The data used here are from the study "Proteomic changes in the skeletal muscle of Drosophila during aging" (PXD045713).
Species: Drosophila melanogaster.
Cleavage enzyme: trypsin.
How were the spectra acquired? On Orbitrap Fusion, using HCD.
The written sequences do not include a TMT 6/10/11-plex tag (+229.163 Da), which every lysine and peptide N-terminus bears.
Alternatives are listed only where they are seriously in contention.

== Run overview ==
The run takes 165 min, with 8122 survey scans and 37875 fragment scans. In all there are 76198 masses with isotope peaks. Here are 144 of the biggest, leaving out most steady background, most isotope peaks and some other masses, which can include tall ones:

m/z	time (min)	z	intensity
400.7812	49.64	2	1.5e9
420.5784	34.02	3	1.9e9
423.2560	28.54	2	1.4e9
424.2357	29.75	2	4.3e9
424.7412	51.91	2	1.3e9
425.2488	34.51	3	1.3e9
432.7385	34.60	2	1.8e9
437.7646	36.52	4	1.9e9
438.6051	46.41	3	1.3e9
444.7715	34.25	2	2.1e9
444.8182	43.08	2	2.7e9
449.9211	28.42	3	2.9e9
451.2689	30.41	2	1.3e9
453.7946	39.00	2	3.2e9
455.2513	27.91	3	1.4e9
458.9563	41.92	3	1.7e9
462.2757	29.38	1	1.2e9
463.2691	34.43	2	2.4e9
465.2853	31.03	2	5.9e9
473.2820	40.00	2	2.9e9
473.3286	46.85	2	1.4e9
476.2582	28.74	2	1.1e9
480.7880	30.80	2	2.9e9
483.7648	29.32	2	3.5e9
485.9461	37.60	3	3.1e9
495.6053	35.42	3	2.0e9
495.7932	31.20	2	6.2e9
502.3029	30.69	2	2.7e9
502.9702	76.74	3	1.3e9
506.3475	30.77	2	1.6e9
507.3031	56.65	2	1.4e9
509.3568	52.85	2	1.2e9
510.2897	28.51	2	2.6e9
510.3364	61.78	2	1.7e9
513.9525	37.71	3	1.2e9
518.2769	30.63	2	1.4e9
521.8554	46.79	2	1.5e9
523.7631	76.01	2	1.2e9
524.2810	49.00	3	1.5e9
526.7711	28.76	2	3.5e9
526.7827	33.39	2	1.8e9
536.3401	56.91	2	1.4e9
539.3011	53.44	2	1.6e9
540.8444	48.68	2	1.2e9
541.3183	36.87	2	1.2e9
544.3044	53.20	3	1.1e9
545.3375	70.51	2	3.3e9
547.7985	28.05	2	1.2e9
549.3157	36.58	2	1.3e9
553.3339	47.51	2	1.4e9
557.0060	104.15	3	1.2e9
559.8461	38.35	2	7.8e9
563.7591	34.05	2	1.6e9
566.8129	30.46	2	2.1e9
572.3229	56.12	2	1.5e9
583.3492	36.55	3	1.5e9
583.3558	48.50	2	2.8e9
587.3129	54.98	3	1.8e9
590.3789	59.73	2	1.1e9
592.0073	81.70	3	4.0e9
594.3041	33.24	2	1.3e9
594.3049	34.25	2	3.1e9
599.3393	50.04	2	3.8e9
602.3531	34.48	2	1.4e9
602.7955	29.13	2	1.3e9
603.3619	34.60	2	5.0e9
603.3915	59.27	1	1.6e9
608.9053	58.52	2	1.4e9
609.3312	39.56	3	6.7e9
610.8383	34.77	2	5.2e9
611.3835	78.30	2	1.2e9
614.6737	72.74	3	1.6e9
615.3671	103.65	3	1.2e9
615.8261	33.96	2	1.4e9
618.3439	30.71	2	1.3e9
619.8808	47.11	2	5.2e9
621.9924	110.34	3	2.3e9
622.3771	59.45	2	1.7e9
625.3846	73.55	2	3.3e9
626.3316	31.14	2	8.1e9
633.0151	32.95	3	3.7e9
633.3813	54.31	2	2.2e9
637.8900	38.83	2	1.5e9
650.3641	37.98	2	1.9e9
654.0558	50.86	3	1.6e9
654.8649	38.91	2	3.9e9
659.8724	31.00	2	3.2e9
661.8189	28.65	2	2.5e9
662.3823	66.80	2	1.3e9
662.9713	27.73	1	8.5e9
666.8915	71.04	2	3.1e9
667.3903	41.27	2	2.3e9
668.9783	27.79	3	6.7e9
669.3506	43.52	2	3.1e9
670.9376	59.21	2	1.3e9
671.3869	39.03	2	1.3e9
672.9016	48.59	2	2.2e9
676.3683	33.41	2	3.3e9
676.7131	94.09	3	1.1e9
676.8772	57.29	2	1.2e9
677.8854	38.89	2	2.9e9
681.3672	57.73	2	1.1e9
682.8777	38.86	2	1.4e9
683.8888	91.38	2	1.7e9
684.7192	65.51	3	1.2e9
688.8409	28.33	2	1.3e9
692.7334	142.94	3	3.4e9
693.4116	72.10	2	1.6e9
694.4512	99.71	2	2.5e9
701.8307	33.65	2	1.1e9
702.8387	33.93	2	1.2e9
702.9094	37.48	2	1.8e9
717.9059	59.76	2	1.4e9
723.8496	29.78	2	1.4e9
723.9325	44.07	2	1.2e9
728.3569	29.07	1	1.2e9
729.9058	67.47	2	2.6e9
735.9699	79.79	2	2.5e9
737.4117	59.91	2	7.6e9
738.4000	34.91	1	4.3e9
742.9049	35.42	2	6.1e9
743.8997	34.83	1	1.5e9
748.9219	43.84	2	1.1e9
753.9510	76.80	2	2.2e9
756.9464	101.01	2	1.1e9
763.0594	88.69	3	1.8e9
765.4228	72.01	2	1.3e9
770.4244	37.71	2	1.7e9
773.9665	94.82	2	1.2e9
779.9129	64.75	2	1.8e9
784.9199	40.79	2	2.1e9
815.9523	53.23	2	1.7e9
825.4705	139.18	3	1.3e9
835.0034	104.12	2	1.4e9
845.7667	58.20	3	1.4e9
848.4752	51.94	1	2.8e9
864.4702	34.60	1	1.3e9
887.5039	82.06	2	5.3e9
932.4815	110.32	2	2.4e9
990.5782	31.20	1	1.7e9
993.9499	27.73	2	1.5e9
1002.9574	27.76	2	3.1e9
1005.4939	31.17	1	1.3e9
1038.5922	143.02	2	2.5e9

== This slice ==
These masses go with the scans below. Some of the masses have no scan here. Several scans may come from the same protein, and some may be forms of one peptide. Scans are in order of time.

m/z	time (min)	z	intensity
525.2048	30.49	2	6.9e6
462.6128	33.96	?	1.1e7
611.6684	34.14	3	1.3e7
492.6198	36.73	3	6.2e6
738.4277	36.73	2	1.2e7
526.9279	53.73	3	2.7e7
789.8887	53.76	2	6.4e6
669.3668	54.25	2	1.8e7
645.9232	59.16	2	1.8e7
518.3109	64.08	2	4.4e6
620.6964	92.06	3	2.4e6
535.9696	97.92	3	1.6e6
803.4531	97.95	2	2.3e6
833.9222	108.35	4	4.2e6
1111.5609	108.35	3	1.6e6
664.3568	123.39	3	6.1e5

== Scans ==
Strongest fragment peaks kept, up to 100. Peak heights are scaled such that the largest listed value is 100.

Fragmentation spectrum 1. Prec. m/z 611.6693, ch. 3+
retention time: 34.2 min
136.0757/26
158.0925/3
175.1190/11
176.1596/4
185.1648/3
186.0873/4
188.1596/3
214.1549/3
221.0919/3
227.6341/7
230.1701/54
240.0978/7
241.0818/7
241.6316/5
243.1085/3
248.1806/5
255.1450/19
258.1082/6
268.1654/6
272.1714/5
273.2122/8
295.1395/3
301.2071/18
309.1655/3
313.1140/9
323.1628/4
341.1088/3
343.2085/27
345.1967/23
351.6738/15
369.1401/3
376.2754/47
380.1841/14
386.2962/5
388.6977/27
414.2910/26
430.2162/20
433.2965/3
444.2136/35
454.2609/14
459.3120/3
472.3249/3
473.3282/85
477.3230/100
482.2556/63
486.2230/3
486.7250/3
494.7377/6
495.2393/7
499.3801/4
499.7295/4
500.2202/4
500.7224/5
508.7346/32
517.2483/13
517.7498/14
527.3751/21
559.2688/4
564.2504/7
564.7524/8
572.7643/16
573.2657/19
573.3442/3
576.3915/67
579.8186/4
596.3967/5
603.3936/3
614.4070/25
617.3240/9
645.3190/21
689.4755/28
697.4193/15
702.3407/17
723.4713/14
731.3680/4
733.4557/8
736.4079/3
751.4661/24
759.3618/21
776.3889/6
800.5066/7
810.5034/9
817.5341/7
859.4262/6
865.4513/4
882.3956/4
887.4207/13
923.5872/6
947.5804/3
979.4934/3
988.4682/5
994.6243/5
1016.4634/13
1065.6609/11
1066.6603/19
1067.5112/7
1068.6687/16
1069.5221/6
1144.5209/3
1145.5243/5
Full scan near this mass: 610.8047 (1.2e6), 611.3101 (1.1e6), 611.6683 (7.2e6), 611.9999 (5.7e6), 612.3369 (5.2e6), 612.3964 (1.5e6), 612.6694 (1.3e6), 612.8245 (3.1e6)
ID: DHYGGQEQLVTK, probability 99%
From: RE07815p (Ugt317A1, Q9W228)
Annotated peaks:
Y immonium	136.08
int. GQ-CO	158.09
int. GQ	186.09
int. YG	221.09
intact tag	230.17
int. QE-H2O	240.10
b2++	241.63
int. GGQ	243.11
int. QE	258.11
b3++	323.16
b1+	345.20
b4++	351.67
y1+	376.28
b5++	380.18
b6++	444.21
a2+	454.26
y2-H2O+	459.31
y2+	477.32
b2+	482.26
b7-H2O++	499.73
b7-NH3++	500.22
b7-NH3++ M+1	500.72
b7++	508.73
b8-NH3++	564.25
b8-NH3++ M+1	564.75
b8++	572.76
b8++ M+1	573.27
y3+	576.39
a3+	617.32
b3+	645.32
y4+	689.48
b4+	702.34
a5+	731.37
b5+	759.36
y5-NH3+	800.51
y5+	817.53
a6+	859.43
b6+	887.42
a7+	988.47
b7+	1016.46
b8+	1144.52
Apparently also in the isolation window: ALISHPK [z=2] - b2+ 414.29, y2+ 473.33, b3+ 527.38, b4+ 614.41, y4+ 697.42, b5+ 751.47, y5+ 810.50, y6+ 923.59

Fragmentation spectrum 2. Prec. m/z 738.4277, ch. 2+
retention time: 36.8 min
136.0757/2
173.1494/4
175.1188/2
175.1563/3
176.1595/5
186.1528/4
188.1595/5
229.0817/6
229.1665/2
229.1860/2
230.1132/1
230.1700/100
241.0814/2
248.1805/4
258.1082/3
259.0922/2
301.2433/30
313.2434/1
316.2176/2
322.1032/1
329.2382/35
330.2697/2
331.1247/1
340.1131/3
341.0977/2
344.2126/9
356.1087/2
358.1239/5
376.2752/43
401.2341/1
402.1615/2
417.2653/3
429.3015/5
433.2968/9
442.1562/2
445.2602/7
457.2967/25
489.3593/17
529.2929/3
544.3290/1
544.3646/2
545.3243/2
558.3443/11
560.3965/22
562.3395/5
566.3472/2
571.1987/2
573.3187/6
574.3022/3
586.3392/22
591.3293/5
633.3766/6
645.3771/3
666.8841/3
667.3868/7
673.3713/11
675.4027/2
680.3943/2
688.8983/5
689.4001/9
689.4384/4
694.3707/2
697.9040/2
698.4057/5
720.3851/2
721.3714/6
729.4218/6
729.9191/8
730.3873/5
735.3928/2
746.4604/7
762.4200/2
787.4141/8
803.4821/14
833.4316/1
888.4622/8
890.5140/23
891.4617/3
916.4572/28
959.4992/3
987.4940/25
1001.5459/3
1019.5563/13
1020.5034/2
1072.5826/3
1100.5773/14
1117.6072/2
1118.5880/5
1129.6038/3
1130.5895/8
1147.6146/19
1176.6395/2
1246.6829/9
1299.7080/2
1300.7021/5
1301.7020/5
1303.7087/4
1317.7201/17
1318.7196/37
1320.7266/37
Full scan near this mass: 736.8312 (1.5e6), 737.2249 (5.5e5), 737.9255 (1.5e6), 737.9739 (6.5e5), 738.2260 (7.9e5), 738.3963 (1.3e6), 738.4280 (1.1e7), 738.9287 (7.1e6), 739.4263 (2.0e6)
ID: VQESGGEALK, probability 99%
From: Lethal (3) 80Fj, isoform A (l(3)80Fj, Q7PLL6)
Annotated peaks:
int. QE-CO	230.11
intact tag	230.17
int. QE	258.11
a1+	301.24
b1+	329.24
int. ESGG	331.12
y1+	376.28
int. QESG	402.16
a2+	429.30
b2+	457.30
y2+	489.36
a3+	558.34
y3+	560.40
b3+	586.34
a4+	645.38
b4+	673.37
y4+	689.44
precursor-H2O++	729.42
precursor-NH3++	729.92
b5+	730.39
y5+	746.46
b6+	787.41
y6+	803.48
a7+	888.46
y7+	890.51
b7+	916.46
a8+	959.50
b8+	987.49
y8-H2O+	1001.55
y8+	1019.56
a9+	1072.58
b9+	1100.58
y9-H2O+	1129.60
y9-NH3+	1130.59
y9+	1147.61

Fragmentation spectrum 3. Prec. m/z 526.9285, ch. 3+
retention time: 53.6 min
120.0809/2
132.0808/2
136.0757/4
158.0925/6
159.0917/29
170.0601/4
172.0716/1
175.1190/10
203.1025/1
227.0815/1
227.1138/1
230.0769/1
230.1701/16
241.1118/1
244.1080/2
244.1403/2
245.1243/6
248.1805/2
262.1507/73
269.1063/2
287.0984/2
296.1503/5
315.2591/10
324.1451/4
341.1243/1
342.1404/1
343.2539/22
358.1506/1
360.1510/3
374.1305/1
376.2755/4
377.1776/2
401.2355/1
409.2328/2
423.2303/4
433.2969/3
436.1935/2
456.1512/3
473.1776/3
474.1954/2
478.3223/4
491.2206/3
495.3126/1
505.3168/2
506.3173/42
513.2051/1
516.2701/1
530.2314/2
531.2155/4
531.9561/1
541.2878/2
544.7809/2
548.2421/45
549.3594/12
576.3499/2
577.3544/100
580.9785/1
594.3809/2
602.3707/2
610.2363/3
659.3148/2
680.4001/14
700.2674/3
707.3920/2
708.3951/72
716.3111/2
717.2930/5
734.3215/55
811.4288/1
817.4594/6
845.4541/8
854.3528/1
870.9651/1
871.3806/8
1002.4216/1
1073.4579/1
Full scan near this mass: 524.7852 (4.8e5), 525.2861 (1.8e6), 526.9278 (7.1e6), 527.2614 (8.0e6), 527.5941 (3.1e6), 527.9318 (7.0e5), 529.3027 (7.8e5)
ID: IYAMHWGNDSR, probability 99%
From: Guanine nucleotide-binding protein subunit beta-1 (Gbeta13F, P26308)
Annotated peaks:
Y immonium	136.08
y1-NH3+	158.09
W immonium	159.09
int. GN	172.07
y1+	175.12
int. ND	230.08
intact tag	230.17
int. MH-CO	241.11
int. WG	244.11
y2-H2O+	244.14
y2-NH3+	245.12
y2+	262.15
int. MH	269.11
int. GND	287.10
int. HW-CO	296.15
a1+	315.26
int. HW	324.15
b1+	343.25
int. WGN	358.15
y3-NH3+	360.15
int. GNDS	374.13
y3+	377.18
b5++	423.23
y7++	436.19
int. WGND	473.18
y4-NH3+	474.20
a2+	478.32
y4+	491.22
b2+	506.32
b6++	516.27
y5-H2O+	530.23
y5-NH3+	531.22
b7++	544.78
y5+	548.24
a3+	549.36
b3+	577.35
b9++	659.31
a4+	680.40
b4+	708.40
y6-H2O+	716.31
y6-NH3+	717.29
y6+	734.32
a5+	817.46
b5+	845.45
y7-NH3+	854.35
y7+	871.38
y8+	1002.42
y9+	1073.46

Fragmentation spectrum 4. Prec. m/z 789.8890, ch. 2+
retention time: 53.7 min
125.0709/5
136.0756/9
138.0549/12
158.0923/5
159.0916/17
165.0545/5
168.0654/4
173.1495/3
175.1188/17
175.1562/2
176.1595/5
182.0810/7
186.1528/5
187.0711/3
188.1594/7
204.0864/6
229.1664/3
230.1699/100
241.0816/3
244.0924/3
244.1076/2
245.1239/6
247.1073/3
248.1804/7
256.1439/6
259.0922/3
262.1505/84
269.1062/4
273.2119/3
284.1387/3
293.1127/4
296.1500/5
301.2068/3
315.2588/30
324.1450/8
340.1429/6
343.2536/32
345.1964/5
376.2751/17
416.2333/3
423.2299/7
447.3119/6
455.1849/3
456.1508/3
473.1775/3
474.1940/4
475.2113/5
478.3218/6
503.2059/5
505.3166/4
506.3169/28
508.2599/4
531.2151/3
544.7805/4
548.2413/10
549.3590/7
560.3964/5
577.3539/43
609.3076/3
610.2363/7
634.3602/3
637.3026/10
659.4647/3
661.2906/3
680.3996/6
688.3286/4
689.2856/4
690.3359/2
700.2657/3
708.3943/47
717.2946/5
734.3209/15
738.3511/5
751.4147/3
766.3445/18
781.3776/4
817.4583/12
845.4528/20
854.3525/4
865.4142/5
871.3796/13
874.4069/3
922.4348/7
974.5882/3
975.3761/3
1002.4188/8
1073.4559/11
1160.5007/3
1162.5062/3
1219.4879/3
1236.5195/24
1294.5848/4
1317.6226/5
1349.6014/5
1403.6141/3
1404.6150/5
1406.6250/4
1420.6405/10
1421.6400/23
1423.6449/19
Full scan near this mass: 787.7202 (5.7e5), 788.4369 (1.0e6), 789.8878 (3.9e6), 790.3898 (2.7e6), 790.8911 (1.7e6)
The same neutral mass as scan 3, in a different charge state and at about the same time. Recurring here: scan 3's b7++, y1+, y2+, y5+, y6+, y7+, y8+ and y9+.
ID: IYAMHWGNDSR, probability 99%
From: Guanine nucleotide-binding protein subunit beta-1 (Gbeta13F, P26308)
Annotated peaks:
Y immonium	136.08
y1-NH3+	158.09
W immonium	159.09
y1+	175.12
intact tag	230.17
int. WG	244.11
y2-NH3+	245.12
y2+	262.15
int. MH	269.11
int. HW-CO	296.15
a1+	315.26
int. HW	324.15
int. AMH	340.14
b1+	343.25
b5++	423.23
int. MHW	455.18
int. WGND	473.18
y4-NH3+	474.19
a2+	478.32
int. YAMH	503.21
b2+	506.32
y5-NH3+	531.22
b7++	544.78
y5+	548.24
a3+	549.36
b3+	577.35
a4+	680.40
b4+	708.39
y6-NH3+	717.29
y6+	734.32
precursor-NH3++	781.38
a5+	817.46
b5+	845.45
y7-NH3+	854.35
y7+	871.38
y8+	1002.42
y9+	1073.46
y10-NH3+	1219.49
y10+	1236.52
b9+	1317.62

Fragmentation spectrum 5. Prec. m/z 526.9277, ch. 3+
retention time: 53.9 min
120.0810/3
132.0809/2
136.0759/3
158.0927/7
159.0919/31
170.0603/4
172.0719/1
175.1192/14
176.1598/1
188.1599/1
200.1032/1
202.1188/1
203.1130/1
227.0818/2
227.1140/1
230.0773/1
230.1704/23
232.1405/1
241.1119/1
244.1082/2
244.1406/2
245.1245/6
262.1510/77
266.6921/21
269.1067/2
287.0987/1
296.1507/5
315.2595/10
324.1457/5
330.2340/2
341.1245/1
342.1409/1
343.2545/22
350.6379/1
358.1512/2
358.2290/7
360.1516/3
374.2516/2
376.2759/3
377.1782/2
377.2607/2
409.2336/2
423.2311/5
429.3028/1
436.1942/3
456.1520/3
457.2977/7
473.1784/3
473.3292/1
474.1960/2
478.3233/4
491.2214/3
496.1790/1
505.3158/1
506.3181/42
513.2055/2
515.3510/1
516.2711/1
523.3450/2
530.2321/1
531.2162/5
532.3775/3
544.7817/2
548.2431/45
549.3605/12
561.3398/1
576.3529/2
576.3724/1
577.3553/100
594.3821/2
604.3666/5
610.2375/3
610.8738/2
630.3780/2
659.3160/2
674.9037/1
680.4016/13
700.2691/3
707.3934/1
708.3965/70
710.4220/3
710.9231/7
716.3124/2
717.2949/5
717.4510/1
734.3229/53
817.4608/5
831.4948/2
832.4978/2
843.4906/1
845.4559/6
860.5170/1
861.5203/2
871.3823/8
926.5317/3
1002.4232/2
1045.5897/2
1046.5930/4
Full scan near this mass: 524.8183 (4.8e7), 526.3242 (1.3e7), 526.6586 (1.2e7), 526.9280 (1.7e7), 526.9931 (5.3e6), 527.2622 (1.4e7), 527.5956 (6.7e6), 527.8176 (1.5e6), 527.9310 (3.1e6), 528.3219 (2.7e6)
Same neutral mass as scan 4, at another charge and at about the same time. Shared peaks include that scan's b5++, b7++, y1+, y2+, y5+, y6+, y7+ and y8+.
ID: IYAMHWGNDSR, probability 99%
From: Guanine nucleotide-binding protein subunit beta-1 (Gbeta13F, P26308)
Annotated peaks:
Y immonium	136.08
y1-NH3+	158.09
W immonium	159.09
int. GN	172.07
y1+	175.12
int. ND	230.08
intact tag	230.17
int. MH-CO	241.11
int. WG	244.11
y2-H2O+	244.14
y2-NH3+	245.12
y2+	262.15
int. MH	269.11
int. GND	287.10
int. HW-CO	296.15
a1+	315.26
int. HW	324.15
b1+	343.25
int. WGN	358.15
y3-NH3+	360.15
y3+	377.18
b5++	423.23
y7++	436.19
int. WGND	473.18
y4-NH3+	474.20
a2+	478.32
y4+	491.22
b2+	506.32
b6++	516.27
y5-H2O+	530.23
y5-NH3+	531.22
b7++	544.78
y5+	548.24
a3+	549.36
b3+	577.36
b9++	659.32
a4+	680.40
b4+	708.40
y6-H2O+	716.31
y6-NH3+	717.29
y6+	734.32
a5+	817.46
b5+	845.46
y7+	871.38
y8+	1002.42

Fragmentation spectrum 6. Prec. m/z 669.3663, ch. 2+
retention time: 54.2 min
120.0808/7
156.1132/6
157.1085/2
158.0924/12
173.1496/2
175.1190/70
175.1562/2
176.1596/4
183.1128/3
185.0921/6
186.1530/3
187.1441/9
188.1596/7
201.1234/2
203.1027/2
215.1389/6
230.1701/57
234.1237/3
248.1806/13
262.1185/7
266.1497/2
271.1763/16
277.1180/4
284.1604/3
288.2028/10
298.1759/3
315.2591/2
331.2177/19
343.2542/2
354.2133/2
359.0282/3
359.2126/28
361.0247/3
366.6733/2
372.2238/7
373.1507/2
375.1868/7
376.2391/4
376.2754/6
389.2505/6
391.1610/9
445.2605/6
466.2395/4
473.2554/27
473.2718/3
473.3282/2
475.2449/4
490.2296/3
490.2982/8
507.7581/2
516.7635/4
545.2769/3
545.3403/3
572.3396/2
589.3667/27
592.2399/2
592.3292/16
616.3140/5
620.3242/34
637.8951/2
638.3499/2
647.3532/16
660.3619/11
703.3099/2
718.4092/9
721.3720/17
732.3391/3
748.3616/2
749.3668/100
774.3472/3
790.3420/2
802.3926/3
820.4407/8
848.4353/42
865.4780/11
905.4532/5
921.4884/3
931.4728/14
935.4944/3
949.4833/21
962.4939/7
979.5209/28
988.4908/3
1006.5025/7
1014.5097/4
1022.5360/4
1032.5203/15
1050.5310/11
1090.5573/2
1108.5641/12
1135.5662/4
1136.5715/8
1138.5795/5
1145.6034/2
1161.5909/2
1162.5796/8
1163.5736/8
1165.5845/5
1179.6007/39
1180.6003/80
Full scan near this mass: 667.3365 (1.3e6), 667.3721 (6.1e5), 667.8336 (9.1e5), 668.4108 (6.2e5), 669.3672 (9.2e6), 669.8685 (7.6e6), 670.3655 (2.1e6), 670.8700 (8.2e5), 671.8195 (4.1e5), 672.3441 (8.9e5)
ID: ENFEVTTLR, probability 99%
From: GM13341p (Dmel\CG2100, Q9VNH2)
Annotated peaks:
F immonium	120.08
y1-H2O+	157.11
y1-NH3+	158.09
y1+	175.12
int. VT-H2O	183.11
int. TT-H2O	185.09
int. TL-CO	187.14
int. VT	201.12
int. TT	203.10
int. TL	215.14
intact tag	230.17
int. NF-CO	234.12
int. NF	262.12
y2-NH3+	271.18
int. FE	277.12
y2+	288.20
a1+	331.22
b1+	359.21
y3-NH3+	372.22
int. NFE-H2O	373.15
y3+	389.25
int. NFE	391.16
a2+	445.26
b2+	473.26
y4-NH3+	473.27
int. NFEV	490.23
y4+	490.30
y5-NH3+	572.34
y5+	589.37
a3+	592.33
b3+	620.32
precursor-H2O++	660.36
y6+	718.41
a4+	721.37
b4-NH3+	732.34
b4+	749.37
a5+	820.44
b5+	848.44
y7+	865.48
a6+	921.49
b6-H2O+	931.47
b6+	949.48
y8-NH3+	962.49
y8+	979.52
a7+	1022.54
b7-H2O+	1032.52
b7+	1050.53
b8-H2O+	1145.60

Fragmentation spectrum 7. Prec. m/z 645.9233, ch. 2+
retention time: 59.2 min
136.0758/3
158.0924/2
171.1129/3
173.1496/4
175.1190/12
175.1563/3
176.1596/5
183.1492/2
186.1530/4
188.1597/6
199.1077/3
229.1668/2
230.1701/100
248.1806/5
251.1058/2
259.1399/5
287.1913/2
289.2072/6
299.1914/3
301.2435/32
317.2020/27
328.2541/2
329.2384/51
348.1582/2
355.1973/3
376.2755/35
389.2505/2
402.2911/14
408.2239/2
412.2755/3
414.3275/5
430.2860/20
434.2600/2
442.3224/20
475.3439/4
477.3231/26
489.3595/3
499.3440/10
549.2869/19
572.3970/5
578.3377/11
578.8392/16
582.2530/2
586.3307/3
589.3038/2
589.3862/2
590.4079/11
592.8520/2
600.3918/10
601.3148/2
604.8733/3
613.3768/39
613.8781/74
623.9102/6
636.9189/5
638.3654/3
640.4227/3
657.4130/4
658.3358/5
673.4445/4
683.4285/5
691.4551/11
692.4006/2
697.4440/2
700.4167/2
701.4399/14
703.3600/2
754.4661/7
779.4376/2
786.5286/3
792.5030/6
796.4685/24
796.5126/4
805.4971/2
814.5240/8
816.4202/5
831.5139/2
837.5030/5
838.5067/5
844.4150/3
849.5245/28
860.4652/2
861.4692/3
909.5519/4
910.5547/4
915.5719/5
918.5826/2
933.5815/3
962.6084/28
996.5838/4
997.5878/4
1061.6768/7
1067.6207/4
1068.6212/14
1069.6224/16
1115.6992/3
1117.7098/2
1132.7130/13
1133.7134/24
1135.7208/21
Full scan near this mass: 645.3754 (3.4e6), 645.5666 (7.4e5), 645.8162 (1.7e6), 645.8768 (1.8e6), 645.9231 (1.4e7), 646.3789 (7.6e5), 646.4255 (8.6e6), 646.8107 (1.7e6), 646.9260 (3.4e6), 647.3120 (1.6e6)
ID: VIGTTITK, probability 99%
From: Lethal (3) 80Fj, isoform A (l(3)80Fj, Q7PLL6)
Annotated peaks:
intact tag	230.17
a1+	301.24
b1+	329.24
y1+	376.28
a2+	414.33
b2+	442.32
y2+	477.32
b3+	499.34
y3-H2O+	572.40
y3+	590.41
b4+	600.39
precursor-H2O++	636.92
y4-H2O+	673.44
b5-H2O+	683.43
y4+	691.46
b5+	701.44
a6+	786.53
y5+	792.50
b6-H2O+	796.51
b6+	814.52
y6-H2O+	831.51
y6+	849.52
b7+	915.57
y7+	962.61

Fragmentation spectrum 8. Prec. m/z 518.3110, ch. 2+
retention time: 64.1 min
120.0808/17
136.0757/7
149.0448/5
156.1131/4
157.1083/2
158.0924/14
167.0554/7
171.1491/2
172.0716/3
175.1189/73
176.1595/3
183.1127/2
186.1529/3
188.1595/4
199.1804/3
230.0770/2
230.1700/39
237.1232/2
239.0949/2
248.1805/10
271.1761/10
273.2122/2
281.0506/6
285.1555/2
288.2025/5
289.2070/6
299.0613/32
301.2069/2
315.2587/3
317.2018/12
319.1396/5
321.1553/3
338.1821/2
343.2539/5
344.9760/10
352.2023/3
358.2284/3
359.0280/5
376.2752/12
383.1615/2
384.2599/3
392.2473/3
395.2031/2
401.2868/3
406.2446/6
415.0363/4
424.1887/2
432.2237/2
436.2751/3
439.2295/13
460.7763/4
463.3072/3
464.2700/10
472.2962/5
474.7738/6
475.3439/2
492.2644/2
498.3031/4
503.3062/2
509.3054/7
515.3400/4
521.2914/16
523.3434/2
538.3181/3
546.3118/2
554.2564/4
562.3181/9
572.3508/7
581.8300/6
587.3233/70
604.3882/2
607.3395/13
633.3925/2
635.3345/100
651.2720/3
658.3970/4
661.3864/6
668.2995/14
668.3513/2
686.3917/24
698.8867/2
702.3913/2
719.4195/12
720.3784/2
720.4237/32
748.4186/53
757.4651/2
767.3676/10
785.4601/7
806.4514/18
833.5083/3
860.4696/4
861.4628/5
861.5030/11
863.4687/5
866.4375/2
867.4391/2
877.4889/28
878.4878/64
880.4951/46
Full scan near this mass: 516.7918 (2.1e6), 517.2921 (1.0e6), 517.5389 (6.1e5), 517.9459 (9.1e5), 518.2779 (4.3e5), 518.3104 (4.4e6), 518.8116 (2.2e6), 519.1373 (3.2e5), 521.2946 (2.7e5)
ID: SFGNLLR, probability 99%
From: 26S proteasome non-ATPase regulatory subunit 2 (Rpn1, Q9VW54)
Annotated peaks:
F immonium	120.08
y1-H2O+	157.11
y1-NH3+	158.09
y1+	175.12
intact tag	230.17
y2-NH3+	271.18
int. GNL	285.16
y2+	288.20
a1+	289.21
b1+	317.20
int. FGN	319.14
y3-NH3+	384.26
y3+	401.29
int. FGNL	432.22
a2+	436.28
b2+	464.27
y4-NH3+	498.30
precursor-H2O++	509.31
b3+	521.29
y5+	572.35
a4+	607.34
b4+	635.33
y6-NH3+	702.39
y6+	719.42
a5+	720.42
b5+	748.42
a6+	833.51
b6+	861.50

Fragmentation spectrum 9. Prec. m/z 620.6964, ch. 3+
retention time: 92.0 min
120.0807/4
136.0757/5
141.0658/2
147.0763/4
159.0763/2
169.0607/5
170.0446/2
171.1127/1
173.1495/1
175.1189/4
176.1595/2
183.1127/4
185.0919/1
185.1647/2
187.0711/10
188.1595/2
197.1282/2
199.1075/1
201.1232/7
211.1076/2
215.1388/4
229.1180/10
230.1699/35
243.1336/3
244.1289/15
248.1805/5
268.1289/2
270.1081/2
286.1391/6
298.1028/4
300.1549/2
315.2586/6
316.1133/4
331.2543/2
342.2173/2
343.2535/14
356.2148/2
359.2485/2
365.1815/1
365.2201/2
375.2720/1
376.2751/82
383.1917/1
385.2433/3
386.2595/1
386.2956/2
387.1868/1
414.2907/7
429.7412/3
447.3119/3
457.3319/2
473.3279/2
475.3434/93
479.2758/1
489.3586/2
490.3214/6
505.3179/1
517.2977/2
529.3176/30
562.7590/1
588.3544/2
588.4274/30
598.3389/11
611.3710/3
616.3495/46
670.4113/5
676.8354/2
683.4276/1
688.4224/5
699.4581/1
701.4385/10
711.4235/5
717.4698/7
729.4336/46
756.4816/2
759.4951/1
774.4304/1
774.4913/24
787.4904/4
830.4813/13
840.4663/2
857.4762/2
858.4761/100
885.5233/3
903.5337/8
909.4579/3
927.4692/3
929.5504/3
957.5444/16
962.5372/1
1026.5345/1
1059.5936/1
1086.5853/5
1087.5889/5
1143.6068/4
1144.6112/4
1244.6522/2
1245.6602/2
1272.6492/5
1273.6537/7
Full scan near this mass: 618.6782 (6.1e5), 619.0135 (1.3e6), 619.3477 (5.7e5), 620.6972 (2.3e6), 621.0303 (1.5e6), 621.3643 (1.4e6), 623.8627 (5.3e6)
ID: LADSLEVEGEIVK, probability 99%
From: CG12909 protein (CG12909, A0AP71)
Annotated peaks:
int. AD-CO	159.08
int. SL-H2O	183.11
int. AD	187.07
int. SL	201.12
int. EV-H2O	211.11
int. LE-CO	215.14
int. EV	229.12
intact tag	230.17
int. LE	243.13
int. VEG-H2O	268.13
int. VEG	286.14
int. EGE-H2O	298.10
int. GEI	300.15
a1+	315.26
int. EGE	316.11
b1+	343.25
y1-NH3+	359.25
y1+	376.28
a2+	386.30
int. ADSL	387.19
b2+	414.29
y2-H2O+	457.33
y2+	475.34
b3+	529.32
a4+	588.35
y3+	588.43
b4-H2O+	598.34
b4+	616.35
y4-H2O+	699.46
a5+	701.44
b5-H2O+	711.42
y4+	717.47
b5+	729.43
y5-H2O+	756.48
y5+	774.49
a6+	830.48
b6-H2O+	840.47
b6+	858.48
y6-H2O+	885.52
y6+	903.53
a7+	929.55
b7+	957.54
b8+	1086.59
b8+ M+1	1087.59
b9+	1143.61
b9+ M+1	1144.61
a10+	1244.65
a10+ M+1	1245.66
b10+	1272.65
b10+ M+1	1273.65

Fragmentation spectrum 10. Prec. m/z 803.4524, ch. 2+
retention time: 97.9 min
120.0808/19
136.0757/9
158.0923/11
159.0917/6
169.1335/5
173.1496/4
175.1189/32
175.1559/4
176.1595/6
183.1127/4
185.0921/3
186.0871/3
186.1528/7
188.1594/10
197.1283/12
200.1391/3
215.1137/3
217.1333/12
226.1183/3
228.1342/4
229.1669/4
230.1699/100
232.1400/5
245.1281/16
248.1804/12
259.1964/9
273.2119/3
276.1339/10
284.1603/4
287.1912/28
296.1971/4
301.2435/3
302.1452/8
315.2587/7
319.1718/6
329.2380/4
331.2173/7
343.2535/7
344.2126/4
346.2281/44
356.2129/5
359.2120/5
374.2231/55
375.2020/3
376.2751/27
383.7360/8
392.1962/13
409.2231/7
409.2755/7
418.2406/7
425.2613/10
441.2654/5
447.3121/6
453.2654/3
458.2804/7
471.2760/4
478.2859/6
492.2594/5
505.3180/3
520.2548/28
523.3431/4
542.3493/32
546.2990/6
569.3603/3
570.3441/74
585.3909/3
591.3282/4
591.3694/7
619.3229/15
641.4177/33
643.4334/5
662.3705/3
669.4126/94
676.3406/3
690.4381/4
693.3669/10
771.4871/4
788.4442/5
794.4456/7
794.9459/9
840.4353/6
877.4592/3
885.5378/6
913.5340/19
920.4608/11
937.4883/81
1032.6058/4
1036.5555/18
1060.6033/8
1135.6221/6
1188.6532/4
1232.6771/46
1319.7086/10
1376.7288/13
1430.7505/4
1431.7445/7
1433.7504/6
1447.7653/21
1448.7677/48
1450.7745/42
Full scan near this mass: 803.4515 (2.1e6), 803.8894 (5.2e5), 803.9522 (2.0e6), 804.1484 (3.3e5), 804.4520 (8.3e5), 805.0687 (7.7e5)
ID: GSPVVPFFQVSGR, probability 99%
From: Very-long-chain (3R)-3-hydroxyacyl-CoA dehydratase (Hacd2, Q8SYI0)
Annotated peaks:
F immonium	120.08
y1-NH3+	158.09
int. PV-CO	169.13
y1+	175.12
int. SP	185.09
int. PV	197.13
int. QV-CO	200.14
y2-NH3+	215.11
int. PF-CO	217.13
int. QV	228.13
intact tag	230.17
y2+	232.14
int. PF	245.13
a1+	259.20
int. FQ	276.13
int. SPV	284.16
b1+	287.19
int. PVV	296.20
y3-NH3+	302.15
y3+	319.17
a2+	346.23
b2-H2O+	356.21
b2+	374.22
int. FQV	375.20
int. PFF	392.20
y4+	418.24
b3-H2O+	453.27
b3+	471.28
int. PFFQ	520.25
a4+	542.35
y5+	546.30
b4+	570.34
int. PFFQV	619.32
a5+	641.42
b5+	669.41
y6-NH3+	676.34
y6+	693.37
precursor-H2O++	794.45
precursor-H2O++ M+1	794.95
y7+	840.44
a7+	885.54
b7+	913.53
y8-NH3+	920.46
y8+	937.49
a8+	1032.61
y9+	1036.56
b8+	1060.60
y10+	1135.62
b9+	1188.65
y11+	1232.68
y12+	1319.71

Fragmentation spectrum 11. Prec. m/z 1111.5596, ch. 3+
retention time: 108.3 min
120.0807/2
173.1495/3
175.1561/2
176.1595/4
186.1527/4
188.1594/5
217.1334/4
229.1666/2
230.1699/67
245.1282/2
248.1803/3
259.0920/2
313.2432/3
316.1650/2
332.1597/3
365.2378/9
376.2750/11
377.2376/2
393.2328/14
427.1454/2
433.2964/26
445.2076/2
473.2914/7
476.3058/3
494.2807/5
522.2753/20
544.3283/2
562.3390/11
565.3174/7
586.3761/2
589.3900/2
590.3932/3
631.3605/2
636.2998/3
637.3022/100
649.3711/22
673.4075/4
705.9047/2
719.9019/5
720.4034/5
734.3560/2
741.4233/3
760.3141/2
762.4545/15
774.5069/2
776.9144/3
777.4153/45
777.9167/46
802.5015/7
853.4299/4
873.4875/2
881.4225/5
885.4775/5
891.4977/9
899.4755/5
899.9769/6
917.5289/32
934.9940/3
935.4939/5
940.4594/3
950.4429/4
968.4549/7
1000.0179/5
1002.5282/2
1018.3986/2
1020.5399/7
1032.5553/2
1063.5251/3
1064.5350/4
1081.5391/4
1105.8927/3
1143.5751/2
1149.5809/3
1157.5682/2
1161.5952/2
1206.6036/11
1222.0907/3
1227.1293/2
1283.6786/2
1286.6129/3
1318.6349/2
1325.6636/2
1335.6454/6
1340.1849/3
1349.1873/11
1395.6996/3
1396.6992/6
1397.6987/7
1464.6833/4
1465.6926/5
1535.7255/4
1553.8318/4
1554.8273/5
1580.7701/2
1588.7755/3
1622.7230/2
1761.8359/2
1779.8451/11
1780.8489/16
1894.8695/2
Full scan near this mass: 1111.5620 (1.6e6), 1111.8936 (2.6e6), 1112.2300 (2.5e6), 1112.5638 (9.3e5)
ID: YEDPFSIKDPFAEEGEEELSEGK, probability 99%
From: Epidermal growth factor receptor pathway substrate clone 15, isoform A (Eps-15, Q9W111)
Annotated peaks:
F immonium	120.08
int. PF-CO	217.13
intact tag	230.17
int. PF	245.13
int. EE	259.09
int. PFA	316.17
int. PFS	332.16
a1+	365.24
y1+	376.28
b1+	393.23
y2+	433.30
int. PFAE	445.21
int. KD	473.29
a2+	494.28
b2+	522.28
y3-H2O+	544.33
y3+	562.34
int. IKD	586.38
y4-H2O+	631.36
b3+	637.30
y4+	649.37
int. SIKD	673.41
b8++	719.90
b8++ M+1	720.40
b4+	734.36
y5+	762.45
b9++	777.42
b9++ M+1	777.92
int. PFSIK	802.50
a5+	853.43
y6-H2O+	873.49
b5+	881.42
y6+	891.50
b11++	899.48
b11++ M+1	899.98
int. PFSIKD	917.53
b12++	934.99
b12++ M+1	935.49
a6+	940.46
b6-H2O+	950.44
b6+	968.45
y7-H2O+	1002.53
y7+	1020.54
b7-H2O+	1063.53
b7-H2O+ M+1	1064.54
b7+	1081.54
precursor-NH3+++	1105.89
y8+	1149.58
y9+	1206.60
y10+	1335.65
y20-NH3++	1340.18
y21-NH3++	1397.70
y11+	1464.68
y11+ M+1	1465.69
y12+	1535.73
b9+	1553.83
b9+ M+1	1554.83
y14-H2O+	1761.84
y14+	1779.85
y14+ M+1	1780.85
y15+	1894.87

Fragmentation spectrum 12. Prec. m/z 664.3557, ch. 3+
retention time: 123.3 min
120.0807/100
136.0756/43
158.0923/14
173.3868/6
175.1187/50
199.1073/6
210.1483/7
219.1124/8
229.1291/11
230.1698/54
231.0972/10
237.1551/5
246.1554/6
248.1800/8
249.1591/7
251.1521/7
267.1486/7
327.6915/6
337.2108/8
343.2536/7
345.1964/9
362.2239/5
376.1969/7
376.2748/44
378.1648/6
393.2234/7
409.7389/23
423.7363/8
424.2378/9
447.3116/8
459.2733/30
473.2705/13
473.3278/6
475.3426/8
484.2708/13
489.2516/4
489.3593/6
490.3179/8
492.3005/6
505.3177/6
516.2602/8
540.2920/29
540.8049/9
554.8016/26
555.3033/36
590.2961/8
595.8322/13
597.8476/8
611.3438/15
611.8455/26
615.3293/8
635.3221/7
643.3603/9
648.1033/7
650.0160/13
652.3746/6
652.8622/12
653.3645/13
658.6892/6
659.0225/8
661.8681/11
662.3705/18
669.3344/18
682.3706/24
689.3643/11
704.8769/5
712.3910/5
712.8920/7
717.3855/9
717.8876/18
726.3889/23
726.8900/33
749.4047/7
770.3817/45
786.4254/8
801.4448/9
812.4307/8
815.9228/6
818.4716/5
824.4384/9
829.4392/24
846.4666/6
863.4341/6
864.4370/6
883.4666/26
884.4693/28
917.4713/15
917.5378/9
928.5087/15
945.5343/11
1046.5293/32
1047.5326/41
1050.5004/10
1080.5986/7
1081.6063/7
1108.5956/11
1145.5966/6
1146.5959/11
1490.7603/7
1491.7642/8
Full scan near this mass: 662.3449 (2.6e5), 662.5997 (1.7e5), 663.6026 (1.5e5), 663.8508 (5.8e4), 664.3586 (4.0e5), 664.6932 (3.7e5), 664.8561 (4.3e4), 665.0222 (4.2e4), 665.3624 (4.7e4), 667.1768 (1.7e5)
ID: DRPTFVYLTEFFAR, probability 99%
From: Tyrosine-protein kinase Shark (Shark, Q24145)
Annotated peaks:
F immonium	120.08
Y immonium	136.08
y1-NH3+	158.09
y1+	175.12
int. PT	199.11
int. FA	219.11
y2-NH3+	229.13
intact tag	230.17
int. TE	231.10
y2+	246.16
b2++	251.15
b1+	345.20
y3-NH3+	376.20
int. TEF	378.16
y3+	393.22
b5++	423.74
b5++ M+1	424.24
b6++	473.27
b2-NH3+	484.27
y4+	540.29
b7++	554.80
b8++	611.34
b9-H2O++	652.86
b9-H2O++ M+1	653.36
b9++	661.87
y5+	669.33
b4-NH3+	682.37
b10-H2O++	717.39
b10++	726.39
b10++ M+1	726.89
y6+	770.38
a5+	818.47
b5-NH3+	829.44
b5+	846.47
y7+	883.47
y7+ M+1	884.47
a6+	917.54
b6-NH3+	928.51
b6+	945.53
y8+	1046.53
y8+ M+1	1047.53
a7+	1080.60
a7+ M+1	1081.61
b7+	1108.60
y9+	1145.60
y12+	1490.76
y12+ M+1	1491.76

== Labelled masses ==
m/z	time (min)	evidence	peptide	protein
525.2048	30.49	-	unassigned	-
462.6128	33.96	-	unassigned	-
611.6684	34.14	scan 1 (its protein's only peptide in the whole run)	DHYGGQEQLVTK	Ugt317A1 (rests on one peptide)
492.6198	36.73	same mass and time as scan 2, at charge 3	VQESGGEALK	l(3)80Fj
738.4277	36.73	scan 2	VQESGGEALK	l(3)80Fj
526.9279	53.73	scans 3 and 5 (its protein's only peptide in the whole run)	IYAMHWGNDSR	Gbeta13F (rests on one peptide)
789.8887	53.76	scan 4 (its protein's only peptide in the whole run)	IYAMHWGNDSR	Gbeta13F (rests on one peptide)
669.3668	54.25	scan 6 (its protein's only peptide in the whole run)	ENFEVTTLR	GM13341p (Q9VNH2) (rests on one peptide)
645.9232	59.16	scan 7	VIGTTITK	l(3)80Fj
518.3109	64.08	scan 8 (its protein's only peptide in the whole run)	SFGNLLR	Rpn1 (rests on one peptide)
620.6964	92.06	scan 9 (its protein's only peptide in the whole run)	LADSLEVEGEIVK	CG12909 protein (A0AP71) (rests on one peptide)
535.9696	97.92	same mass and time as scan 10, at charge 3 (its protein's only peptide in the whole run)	GSPVVPFFQVSGR	Hacd2 (rests on one peptide)
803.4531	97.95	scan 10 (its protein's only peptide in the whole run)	GSPVVPFFQVSGR	Hacd2 (rests on one peptide)
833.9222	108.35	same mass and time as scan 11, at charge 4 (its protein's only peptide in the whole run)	YEDPFSIKDPFAEEGEEELSEGK	Eps-15 (rests on one peptide)
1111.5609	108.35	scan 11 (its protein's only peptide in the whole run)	YEDPFSIKDPFAEEGEEELSEGK	Eps-15 (rests on one peptide)
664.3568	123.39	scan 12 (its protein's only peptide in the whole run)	DRPTFVYLTEFFAR	Shark (rests on one peptide)

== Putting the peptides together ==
- Scans 2 and 7: 2 peptides of Lethal (3) 80Fj, isoform A (l(3)80Fj, Q7PLL6). These scans cover residues 52-59 and 1512-1521 of its 2630 residues.